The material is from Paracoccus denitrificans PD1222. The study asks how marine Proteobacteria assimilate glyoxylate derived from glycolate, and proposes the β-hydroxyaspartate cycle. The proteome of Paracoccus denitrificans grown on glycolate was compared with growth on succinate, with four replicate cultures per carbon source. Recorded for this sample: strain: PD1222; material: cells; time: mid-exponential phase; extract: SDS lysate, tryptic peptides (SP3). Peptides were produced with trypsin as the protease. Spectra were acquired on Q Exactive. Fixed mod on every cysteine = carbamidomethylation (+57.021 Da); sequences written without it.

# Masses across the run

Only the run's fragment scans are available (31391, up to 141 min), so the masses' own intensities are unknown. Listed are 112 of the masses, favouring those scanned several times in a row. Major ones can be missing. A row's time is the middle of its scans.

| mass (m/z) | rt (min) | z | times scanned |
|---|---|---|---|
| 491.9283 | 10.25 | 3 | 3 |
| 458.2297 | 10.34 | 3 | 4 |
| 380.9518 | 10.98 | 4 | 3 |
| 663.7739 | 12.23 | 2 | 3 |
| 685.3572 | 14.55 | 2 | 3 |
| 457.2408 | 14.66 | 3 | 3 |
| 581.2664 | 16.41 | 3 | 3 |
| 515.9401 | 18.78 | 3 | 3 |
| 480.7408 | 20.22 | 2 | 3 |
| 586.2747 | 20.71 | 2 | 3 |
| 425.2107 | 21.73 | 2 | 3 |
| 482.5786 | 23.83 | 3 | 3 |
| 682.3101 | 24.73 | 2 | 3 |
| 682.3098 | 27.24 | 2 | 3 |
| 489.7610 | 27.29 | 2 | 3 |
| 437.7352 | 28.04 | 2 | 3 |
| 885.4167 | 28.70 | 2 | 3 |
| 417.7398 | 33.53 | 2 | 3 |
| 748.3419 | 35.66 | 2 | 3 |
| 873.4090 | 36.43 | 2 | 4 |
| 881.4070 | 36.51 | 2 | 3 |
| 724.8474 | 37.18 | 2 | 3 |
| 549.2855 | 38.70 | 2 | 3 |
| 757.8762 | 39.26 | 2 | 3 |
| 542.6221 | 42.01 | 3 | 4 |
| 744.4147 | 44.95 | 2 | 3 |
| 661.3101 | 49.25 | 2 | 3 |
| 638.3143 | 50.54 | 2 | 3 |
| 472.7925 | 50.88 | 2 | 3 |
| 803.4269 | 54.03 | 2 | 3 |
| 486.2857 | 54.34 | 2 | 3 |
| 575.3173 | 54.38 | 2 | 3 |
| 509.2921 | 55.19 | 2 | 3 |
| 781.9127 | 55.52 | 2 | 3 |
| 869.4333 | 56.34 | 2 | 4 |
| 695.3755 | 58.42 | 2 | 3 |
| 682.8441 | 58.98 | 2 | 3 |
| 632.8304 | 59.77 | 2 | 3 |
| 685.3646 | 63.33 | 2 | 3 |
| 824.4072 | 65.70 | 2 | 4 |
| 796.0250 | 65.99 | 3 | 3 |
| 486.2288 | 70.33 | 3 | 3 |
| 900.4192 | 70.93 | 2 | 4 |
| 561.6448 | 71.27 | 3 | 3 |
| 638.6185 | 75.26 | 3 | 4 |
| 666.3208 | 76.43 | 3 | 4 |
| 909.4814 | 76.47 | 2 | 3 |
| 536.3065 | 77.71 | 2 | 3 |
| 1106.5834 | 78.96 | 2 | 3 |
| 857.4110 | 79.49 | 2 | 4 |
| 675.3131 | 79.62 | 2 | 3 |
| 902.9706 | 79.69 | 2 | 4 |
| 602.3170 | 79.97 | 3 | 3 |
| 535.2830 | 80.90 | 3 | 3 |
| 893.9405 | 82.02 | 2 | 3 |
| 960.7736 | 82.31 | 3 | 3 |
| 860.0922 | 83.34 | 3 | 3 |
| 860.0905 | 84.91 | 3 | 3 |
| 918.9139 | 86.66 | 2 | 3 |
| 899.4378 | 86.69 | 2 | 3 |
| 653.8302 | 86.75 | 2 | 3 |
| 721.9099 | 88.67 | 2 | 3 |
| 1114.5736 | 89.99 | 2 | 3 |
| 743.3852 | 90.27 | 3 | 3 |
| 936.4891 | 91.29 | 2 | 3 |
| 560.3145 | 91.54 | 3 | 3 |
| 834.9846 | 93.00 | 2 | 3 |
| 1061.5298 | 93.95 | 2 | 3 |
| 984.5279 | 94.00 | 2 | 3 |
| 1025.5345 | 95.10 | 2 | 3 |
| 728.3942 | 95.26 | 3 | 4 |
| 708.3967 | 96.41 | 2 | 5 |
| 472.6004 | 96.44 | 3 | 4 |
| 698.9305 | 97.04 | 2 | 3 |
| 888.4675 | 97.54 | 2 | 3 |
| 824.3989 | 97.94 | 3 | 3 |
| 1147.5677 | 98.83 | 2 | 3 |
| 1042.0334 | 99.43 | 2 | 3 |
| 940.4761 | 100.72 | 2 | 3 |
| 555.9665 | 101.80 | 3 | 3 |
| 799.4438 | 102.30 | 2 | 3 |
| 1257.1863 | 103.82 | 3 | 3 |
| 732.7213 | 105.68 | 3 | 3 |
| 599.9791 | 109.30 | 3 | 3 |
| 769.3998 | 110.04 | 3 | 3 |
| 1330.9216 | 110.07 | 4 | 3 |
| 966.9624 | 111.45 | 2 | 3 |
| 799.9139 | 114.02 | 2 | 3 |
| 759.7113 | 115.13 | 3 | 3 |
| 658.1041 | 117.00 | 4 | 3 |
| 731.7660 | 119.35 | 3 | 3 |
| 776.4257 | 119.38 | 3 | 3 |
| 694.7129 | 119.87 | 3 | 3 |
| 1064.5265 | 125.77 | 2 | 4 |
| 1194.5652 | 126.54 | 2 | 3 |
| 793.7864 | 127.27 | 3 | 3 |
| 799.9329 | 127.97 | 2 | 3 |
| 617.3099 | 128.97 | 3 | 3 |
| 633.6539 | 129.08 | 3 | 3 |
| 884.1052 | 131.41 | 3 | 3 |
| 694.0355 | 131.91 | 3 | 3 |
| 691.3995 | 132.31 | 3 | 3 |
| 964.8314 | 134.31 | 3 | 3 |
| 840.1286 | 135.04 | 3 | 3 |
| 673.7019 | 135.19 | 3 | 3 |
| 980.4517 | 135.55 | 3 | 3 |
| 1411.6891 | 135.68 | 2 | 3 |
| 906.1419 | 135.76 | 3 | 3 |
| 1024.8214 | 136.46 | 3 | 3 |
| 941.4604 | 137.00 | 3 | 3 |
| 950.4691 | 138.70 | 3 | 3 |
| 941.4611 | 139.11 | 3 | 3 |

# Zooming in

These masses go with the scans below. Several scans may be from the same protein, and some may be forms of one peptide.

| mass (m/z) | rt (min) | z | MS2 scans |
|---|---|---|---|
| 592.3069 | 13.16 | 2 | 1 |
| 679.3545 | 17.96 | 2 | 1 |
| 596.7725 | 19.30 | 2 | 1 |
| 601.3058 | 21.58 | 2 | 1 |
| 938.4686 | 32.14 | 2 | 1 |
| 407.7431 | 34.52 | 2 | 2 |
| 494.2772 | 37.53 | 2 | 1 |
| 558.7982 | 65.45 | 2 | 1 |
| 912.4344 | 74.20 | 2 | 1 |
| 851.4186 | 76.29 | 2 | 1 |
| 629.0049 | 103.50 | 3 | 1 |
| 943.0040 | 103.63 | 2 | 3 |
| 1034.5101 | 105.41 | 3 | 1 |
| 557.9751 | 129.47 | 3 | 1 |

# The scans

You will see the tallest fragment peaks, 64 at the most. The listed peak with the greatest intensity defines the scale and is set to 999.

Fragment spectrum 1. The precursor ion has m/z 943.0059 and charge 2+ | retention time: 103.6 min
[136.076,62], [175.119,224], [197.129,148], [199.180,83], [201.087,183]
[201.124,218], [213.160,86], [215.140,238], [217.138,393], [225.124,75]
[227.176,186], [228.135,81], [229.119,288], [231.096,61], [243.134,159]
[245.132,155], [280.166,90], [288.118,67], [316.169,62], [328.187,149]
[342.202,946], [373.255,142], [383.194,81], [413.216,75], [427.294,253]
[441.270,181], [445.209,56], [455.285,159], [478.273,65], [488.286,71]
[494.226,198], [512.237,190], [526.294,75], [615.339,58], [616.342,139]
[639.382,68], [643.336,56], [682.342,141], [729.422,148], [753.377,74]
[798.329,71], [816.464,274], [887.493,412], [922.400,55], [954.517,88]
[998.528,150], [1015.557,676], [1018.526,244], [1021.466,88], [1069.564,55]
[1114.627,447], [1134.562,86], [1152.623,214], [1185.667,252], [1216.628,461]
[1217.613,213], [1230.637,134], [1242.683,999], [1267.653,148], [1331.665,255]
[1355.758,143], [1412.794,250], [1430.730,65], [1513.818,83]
Candidates:
1. ELETGLGAVQASLQDVVR 0.99
Source protein: Peptidase M23B (Pden_4473, A1BAJ3)
Marked peaks: 175.119 [y1], 201.124 [int. SL], 215.140 [a2], 225.124 [b2-H2O], 228.135 [int. VQ], 231.096 [int. ET], 243.134 [b2], 288.118 [int. ETG], 373.255 [y3], 488.286 [y4], 512.237 [b5-H2O], 615.339 [a6], 616.342 [y5], 643.336 [b6], 682.342 [b7-H2O], 729.422 [y6], 753.377 [b8-H2O], 816.464 [y7], 887.493 [y8], 998.528 [b10], 1015.557 [y9], 1069.564 [b11], 1114.627 [y10], 1185.667 [y11], 1242.683 [y12], 1355.758 [y13], 1412.794 [y14], 1513.818 [y15]
Another precursor seems to contribute: LLDIVDPTPQTVDALM(ox)K (2+), giving 227.176 [b2], 342.202 [b3], 455.285 [b4], 478.273 [y4], 1018.526 [y9], 1216.628 [y11], 1430.730 [y13]

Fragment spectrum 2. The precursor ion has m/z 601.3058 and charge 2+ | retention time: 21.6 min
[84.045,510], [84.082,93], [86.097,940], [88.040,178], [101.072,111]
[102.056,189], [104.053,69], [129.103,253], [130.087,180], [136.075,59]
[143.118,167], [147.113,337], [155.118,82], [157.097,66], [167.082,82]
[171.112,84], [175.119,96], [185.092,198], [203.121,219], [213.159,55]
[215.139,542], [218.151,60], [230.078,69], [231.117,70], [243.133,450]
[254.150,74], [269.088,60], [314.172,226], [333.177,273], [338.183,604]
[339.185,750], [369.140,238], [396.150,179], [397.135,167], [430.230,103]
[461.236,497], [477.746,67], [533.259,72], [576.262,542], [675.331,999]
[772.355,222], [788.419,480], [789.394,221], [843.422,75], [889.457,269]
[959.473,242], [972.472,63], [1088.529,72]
Candidates:
1. IEAVQQAEDAK 0.99
Source protein: Peptidase M23B (Pden_4473, A1BAJ3)
Marked peaks: 84.045 [imm(E-H2O)], 84.082 [imm(K-NH3)], 86.097 [imm(L/I)], 88.040 [imm(D)], 101.072 [imm(Q)], 102.056 [imm(E)], 129.103 [y1-H2O], 130.087 [y1-NH3], 147.113 [y1], 215.139 [a2], 218.151 [y2], 243.133 [b2], 314.172 [b3], 333.177 [y3], 533.259 [y5], 772.355 [y7-NH3], 959.473 [y9], 1088.529 [y10]

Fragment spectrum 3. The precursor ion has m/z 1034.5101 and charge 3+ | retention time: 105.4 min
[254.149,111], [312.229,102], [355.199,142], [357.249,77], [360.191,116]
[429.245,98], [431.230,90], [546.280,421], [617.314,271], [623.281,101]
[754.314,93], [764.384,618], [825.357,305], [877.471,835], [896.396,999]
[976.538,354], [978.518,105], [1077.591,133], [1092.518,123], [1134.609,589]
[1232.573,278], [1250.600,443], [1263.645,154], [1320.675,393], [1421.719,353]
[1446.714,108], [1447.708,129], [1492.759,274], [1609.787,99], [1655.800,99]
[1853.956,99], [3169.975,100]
Candidates:
1. AHEGIDMAAPVGTPVYATGEGTVIFAGWQR 0.99
Source protein: Peptidase M23B (Pden_4473, A1BAJ3)
Marked peaks: 254.149 [int. PVG], 355.199 [int. PVGT], 360.191 [int. PVY], 431.230 [int. PVYA], 546.280 [y4], 617.314 [y5], 623.281 [b6], 754.314 [b7], 764.384 [y6], 825.357 [b8], 877.471 [y7], 896.396 [b9], 976.538 [y8], 1077.591 [y9], 1092.518 [b11], 1134.609 [y10], 1232.573 [b13-H2O], 1250.600 [b13], 1263.645 [y11], 1320.675 [y12], 1421.719 [y13], 1446.714 [b15], 1447.708 [b15 isotope], 1492.759 [y14], 1609.787 [b16]

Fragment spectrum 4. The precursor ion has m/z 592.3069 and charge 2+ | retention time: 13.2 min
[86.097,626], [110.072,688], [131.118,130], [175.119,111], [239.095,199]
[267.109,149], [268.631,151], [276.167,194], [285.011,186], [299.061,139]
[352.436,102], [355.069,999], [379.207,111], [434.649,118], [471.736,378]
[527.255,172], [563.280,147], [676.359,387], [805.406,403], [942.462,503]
Candidates:
1. IQHELGTETR 0.99
Source protein: Peptidase M23B (Pden_4473, A1BAJ3)
Marked peaks: 86.097 [imm(L/I)], 110.072 [imm(H)], 175.119 [y1], 267.109 [int. HE], 276.167 [y2], 379.207 [b3], 471.736 [y8²⁺], 527.255 [y9-NH3²⁺], 563.280 [y5], 676.359 [y6], 805.406 [y7], 942.462 [y8]

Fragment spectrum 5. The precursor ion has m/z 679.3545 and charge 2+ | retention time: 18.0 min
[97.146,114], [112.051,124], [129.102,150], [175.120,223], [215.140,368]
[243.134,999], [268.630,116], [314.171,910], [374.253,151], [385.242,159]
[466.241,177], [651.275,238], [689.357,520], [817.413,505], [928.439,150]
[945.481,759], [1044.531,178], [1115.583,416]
Relative to scan 2, the neutral mass is about 156.10 Da heavier. Shared peaks include scan 2's b2 and b3. Shifted by that mass: that scan's y2 to 374.253 (y3 here), y5 to 689.357 (y6 here), y9 to 1115.583 (y10 here).
Candidates:
1. IEAVQQAEDAKR 0.99
Source protein: Peptidase M23B (Pden_4473, A1BAJ3)
Marked peaks: 175.120 [y1], 215.140 [a2], 243.134 [b2], 314.171 [b3], 374.253 [y3], 689.357 [y6], 817.413 [y7], 928.439 [y8-NH3], 945.481 [y8], 1044.531 [y9], 1115.583 [y10]

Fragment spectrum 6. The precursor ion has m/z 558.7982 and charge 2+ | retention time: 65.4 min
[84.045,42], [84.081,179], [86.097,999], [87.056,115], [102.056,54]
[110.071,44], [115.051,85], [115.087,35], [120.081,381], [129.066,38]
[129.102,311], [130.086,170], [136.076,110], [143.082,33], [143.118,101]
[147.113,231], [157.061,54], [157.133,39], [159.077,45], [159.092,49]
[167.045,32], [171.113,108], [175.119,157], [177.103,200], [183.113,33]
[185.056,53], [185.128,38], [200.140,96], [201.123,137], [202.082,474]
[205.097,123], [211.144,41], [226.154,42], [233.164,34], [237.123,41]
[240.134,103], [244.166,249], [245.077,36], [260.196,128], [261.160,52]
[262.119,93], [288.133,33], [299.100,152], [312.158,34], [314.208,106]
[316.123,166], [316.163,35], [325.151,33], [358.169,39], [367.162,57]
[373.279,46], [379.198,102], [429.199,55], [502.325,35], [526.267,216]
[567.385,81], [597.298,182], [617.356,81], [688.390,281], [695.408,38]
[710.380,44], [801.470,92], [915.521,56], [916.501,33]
Candidates:
1. SNNLADELLK 0.99
Source protein: Putative plasmid maintenance system antidote protein, XRE family (Pden_3332, A1B7B2)
Marked peaks: 84.045 [imm(E-H2O)], 84.081 [imm(K-NH3)], 86.097 [imm(L/I)], 87.056 [imm(N)], 102.056 [imm(E)], 129.102 [y1-H2O], 130.086 [y1-NH3], 147.113 [y1], 157.133 [int. LA-CO], 185.056 [b2-NH3], 185.128 [int. LA], 202.082 [b2], 245.077 [int. DE], 260.196 [y2], 288.133 [a3], 299.100 [b3-NH3], 316.123 [b3], 373.279 [y3], 429.199 [int. LADE], 502.325 [y4], 617.356 [y5], 688.390 [y6], 801.470 [y7], 915.521 [y8]

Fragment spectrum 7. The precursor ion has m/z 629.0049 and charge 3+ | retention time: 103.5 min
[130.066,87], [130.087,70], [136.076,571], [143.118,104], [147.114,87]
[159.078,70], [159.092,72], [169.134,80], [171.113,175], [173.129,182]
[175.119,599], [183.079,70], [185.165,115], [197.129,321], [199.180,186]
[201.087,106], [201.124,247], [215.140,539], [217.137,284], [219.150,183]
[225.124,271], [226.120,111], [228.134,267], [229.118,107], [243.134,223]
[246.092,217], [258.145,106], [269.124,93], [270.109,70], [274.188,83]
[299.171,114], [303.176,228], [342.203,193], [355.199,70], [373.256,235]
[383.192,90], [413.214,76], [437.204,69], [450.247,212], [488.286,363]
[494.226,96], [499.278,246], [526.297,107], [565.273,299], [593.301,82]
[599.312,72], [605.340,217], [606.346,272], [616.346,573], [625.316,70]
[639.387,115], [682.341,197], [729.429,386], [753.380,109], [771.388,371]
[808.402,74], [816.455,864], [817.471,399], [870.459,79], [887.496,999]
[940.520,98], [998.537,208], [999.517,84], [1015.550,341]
Same neutral mass as scan 1, in a different charge state and at about the same time. The peaks in common include scan 1's y1, y3, y4, y5, y6, y7, y8 and y9.
Candidates:
1. ELETGLGAVQASLQDVVR 0.99
Source protein: Peptidase M23B (Pden_4473, A1BAJ3)
Marked peaks: 143.118 [int. GL-CO], 159.078 [int. TG], 171.113 [int. GL], 173.129 [int. SL-CO], 175.119 [y1], 201.124 [int. SL], 215.140 [a2], 225.124 [b2-H2O], 228.134 [int. VQ], 243.134 [b2], 274.188 [y2], 299.171 [int. AVQ], 373.256 [y3], 488.286 [y4], 499.278 [y9-H2O²⁺], 599.312 [y5-NH3], 616.346 [y5], 625.316 [b6-H2O], 682.341 [b7-H2O], 729.429 [y6], 753.380 [b8-H2O], 771.388 [b8], 816.455 [y7], 870.459 [b9], 887.496 [y8], 998.537 [y9-NH3], 1015.550 [y9]

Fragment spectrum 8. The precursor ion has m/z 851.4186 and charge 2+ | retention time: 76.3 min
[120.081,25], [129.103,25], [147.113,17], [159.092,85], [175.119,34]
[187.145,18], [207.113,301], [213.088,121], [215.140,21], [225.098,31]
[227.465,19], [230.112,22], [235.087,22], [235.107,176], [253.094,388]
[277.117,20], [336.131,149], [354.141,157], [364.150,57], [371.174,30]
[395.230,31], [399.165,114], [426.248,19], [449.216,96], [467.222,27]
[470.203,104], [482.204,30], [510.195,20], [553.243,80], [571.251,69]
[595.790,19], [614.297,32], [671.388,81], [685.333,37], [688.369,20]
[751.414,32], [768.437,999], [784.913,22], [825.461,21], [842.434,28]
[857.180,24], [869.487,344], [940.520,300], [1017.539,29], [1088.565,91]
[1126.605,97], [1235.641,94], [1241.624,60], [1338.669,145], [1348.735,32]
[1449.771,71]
Candidates:
1. SFEPDWATPPGASIAR 0.99
Source protein: Putative plasmid maintenance system antidote protein, XRE family (Pden_3332, A1B7B2)
Marked peaks: 120.081 [imm(F)], 159.092 [imm(W)], 175.119 [y1], 207.113 [a2], 213.088 [int. PD], 235.107 [b2], 277.117 [int. FE], 364.150 [b3], 399.165 [int. PDW], 470.203 [int. PDWA], 571.251 [int. PDWAT], 671.388 [y7], 751.414 [y8-NH3], 768.437 [y8], 869.487 [y9], 940.520 [y10], 1126.605 [y11], 1241.624 [y12], 1338.669 [y13]
Another precursor seems to contribute: DHTLFALTDGHVTFK (2+), giving 147.113 [y1], 253.094 [b2], 354.141 [b3], 395.230 [y3], 467.222 [b4], 614.297 [b5], 685.333 [b6], 1017.539 [y9], 1235.641 [y11], 1348.735 [y12], 1449.771 [y13]

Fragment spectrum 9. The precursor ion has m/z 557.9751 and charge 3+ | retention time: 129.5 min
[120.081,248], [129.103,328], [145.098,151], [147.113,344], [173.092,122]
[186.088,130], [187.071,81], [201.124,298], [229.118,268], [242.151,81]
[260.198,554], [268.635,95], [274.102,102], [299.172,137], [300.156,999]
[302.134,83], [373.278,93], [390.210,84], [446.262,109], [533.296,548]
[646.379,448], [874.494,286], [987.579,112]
Candidates:
1. TAELQAALDILSGELK 0.99
Source protein: Peptidase M23B (Pden_4473, A1BAJ3)
Marked peaks: 129.103 [y1-H2O], 145.098 [a2], 147.113 [y1], 173.092 [b2], 187.071 [int. GE], 201.124 [int. LS], 229.118 [int. LD], 242.151 [int. LQ], 260.198 [y2], 274.102 [int. SGE], 300.156 [int. ALD], 302.134 [b3], 446.262 [y4], 533.296 [y5], 646.379 [y6], 874.494 [y8], 987.579 [y9]

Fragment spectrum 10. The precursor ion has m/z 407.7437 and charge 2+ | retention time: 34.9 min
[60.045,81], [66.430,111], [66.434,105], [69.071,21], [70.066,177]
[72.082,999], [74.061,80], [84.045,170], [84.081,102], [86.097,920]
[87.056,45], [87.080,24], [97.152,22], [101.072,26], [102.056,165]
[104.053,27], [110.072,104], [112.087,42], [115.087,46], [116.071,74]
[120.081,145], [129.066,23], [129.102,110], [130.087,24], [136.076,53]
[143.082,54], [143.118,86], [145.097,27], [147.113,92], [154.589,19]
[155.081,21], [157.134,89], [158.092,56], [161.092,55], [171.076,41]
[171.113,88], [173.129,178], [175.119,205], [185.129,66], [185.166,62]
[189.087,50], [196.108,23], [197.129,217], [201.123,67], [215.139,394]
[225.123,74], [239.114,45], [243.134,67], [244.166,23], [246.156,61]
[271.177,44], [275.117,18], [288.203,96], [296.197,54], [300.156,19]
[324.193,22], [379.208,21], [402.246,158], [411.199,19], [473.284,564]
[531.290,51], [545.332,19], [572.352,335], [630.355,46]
Candidates:
1. ELVANLR 0.90
Source protein: Putative plasmid maintenance system antidote protein, XRE family (Pden_3332, A1B7B2)
Marked peaks: 72.082 [imm(V)], 84.045 [imm(E-H2O)], 86.097 [imm(L/I)], 87.056 [imm(N)], 102.056 [a1], 112.087 [imm(R-NH3)], 143.118 [int. VA-CO], 158.092 [y1-NH3], 171.113 [int. VA], 175.119 [y1], 215.139 [a2], 225.123 [b2-H2O], 243.134 [b2], 271.177 [y2-NH3], 288.203 [y2], 324.193 [b3-H2O], 402.246 [y3], 473.284 [y4], 572.352 [y5]

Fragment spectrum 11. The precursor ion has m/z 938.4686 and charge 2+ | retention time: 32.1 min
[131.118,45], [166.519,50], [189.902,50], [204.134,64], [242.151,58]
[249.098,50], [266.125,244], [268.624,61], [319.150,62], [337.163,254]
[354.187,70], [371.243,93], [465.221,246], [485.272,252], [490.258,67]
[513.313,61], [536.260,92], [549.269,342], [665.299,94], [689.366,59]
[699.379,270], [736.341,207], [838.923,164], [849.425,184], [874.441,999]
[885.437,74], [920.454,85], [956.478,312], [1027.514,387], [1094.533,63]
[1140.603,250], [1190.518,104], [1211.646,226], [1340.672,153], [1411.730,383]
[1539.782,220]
Candidates:
1. AQHQAEALAAADGEAAPVR 0.99
Source protein: Peptidase M23B (Pden_4473, A1BAJ3)
Marked peaks: 266.125 [int. QH], 319.150 [b3-H2O], 337.163 [b3], 371.243 [y3], 465.221 [b4], 513.313 [y5], 536.260 [b5], 665.299 [b6], 699.379 [y7], 736.341 [b7], 838.923 [y17²⁺], 849.425 [b8], 885.437 [y9], 920.454 [b9], 956.478 [y10], 1027.514 [y11], 1140.603 [y12], 1211.646 [y13], 1340.672 [y14], 1411.730 [y15], 1539.782 [y16]

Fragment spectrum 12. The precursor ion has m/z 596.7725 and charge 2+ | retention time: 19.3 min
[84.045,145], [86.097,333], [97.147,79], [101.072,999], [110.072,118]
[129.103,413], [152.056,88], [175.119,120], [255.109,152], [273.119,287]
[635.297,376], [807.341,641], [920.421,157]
Candidates:
1. GSQIGDMGNTGR 0.90
Source protein: Peptidase M23B (Pden_4473, A1BAJ3)
Marked peaks: 84.045 [imm(Q-NH3)], 86.097 [imm(L/I)], 101.072 [imm(Q)], 175.119 [y1], 255.109 [b3-H2O], 273.119 [b3], 635.297 [y6], 807.341 [y8], 920.421 [y9]

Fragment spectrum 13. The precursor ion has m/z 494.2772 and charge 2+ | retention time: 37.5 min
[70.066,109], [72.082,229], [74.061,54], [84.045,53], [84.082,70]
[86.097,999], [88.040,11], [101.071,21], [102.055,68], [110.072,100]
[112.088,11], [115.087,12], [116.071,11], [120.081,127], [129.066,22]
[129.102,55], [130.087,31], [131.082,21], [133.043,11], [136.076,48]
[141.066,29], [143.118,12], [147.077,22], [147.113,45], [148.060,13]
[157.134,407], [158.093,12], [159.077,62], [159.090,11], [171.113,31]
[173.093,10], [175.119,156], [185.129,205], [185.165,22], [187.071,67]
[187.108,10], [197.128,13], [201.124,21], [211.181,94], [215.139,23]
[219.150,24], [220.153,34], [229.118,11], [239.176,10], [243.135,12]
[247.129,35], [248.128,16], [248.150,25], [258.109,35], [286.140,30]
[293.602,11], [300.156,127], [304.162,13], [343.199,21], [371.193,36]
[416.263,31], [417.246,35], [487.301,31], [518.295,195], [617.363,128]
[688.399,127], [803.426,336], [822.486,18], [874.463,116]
Candidates:
1. LADAVTLER 0.99
Source protein: Peptidase M23B (Pden_4473, A1BAJ3)
Marked peaks: 72.082 [imm(V)], 74.061 [imm(T)], 84.045 [imm(E-H2O)], 86.097 [imm(L/I)], 88.040 [imm(D)], 102.055 [imm(E)], 112.088 [imm(R-NH3)], 143.118 [int. AV-CO], 157.134 [a2], 158.093 [y1-NH3], 159.077 [int. AD-CO], 171.113 [int. AV], 175.119 [y1], 185.129 [b2], 187.071 [int. AD], 197.128 [int. TL-H2O], 201.124 [int. VT], 215.139 [int. TL], 243.135 [int. LE], 258.109 [int. ADA], 286.140 [int. DAV], 300.156 [b3], 304.162 [y2], 343.199 [a4], 371.193 [b4], 417.246 [y3], 518.295 [y4], 617.363 [y5], 688.399 [y6], 803.426 [y7], 874.463 [y8]

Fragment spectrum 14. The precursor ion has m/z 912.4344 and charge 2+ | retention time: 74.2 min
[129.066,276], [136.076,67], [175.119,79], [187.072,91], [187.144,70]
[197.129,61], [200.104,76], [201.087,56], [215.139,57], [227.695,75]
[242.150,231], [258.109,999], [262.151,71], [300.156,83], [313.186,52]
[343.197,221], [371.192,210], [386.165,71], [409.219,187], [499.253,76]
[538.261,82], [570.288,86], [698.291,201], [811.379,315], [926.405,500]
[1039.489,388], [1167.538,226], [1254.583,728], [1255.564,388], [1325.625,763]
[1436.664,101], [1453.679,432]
Candidates:
1. AGEIQASQIDLCEFSR 0.99
Source protein: Putative plasmid maintenance system antidote protein, XRE family (Pden_3332, A1B7B2)
Marked peaks: 129.066 [b2], 175.119 [y1], 187.072 [int. GE], 200.104 [int. QA], 242.150 [int. IQ], 258.109 [b3], 262.151 [y2], 300.156 [int. GEI], 313.186 [int. IQA], 343.197 [a4], 371.192 [b4], 409.219 [y3], 499.253 [b5], 538.261 [y4], 570.288 [b6], 698.291 [y5], 811.379 [y6], 926.405 [y7], 1039.489 [y8], 1167.538 [y9], 1254.583 [y10], 1325.625 [y11], 1436.664 [y12-NH3], 1453.679 [y12]

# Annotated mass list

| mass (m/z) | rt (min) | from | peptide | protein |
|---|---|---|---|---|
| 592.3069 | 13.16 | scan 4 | IQHELGTETR | Peptidase M23B (A1BAJ3) |
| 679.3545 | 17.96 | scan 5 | IEAVQQAEDAKR | Peptidase M23B (A1BAJ3) |
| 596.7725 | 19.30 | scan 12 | GSQIGDMGNTGR | Peptidase M23B (A1BAJ3) |
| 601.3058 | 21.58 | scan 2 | IEAVQQAEDAK | Peptidase M23B (A1BAJ3) |
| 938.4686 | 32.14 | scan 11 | AQHQAEALAAADGEAAPVR | Peptidase M23B (A1BAJ3) |
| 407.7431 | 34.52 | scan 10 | ELVANLR | Putative plasmid maintenance system antidote protein, XRE family (A1B7B2) |
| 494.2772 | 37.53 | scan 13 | LADAVTLER | Peptidase M23B (A1BAJ3) |
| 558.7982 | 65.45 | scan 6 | SNNLADELLK | Putative plasmid maintenance system antidote protein, XRE family (A1B7B2) |
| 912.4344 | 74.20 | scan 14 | AGEIQASQIDLCEFSR | Putative plasmid maintenance system antidote protein, XRE family (A1B7B2) |
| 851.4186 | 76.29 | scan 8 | SFEPDWATPPGASIAR | Putative plasmid maintenance system antidote protein, XRE family (A1B7B2) |
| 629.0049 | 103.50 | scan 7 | ELETGLGAVQASLQDVVR | Peptidase M23B (A1BAJ3) |
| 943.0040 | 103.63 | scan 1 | ELETGLGAVQASLQDVVR | Peptidase M23B (A1BAJ3) |
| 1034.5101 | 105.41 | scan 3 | AHEGIDMAAPVGTPVYATGEGTVIFAGWQR | Peptidase M23B (A1BAJ3) |
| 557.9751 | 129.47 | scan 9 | TAELQAALDILSGELK | Peptidase M23B (A1BAJ3) |

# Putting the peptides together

- Scans 1, 2, 3, 4, 5, 7, 9, 11, 12 and 13: 9 peptides of Peptidase M23B (Pden_4473, A1BAJ3). These scans cover residues 190-242, 249-269, 386-415, 423-432 and 450-461 of its 491 residues.
- Scans 6, 8, 10 and 14: 4 peptides of Putative plasmid maintenance system antidote protein, XRE family (Pden_3332, A1B7B2). These scans cover residues 2-17, 115-124, 166-181 and 202-208 of its 292 residues.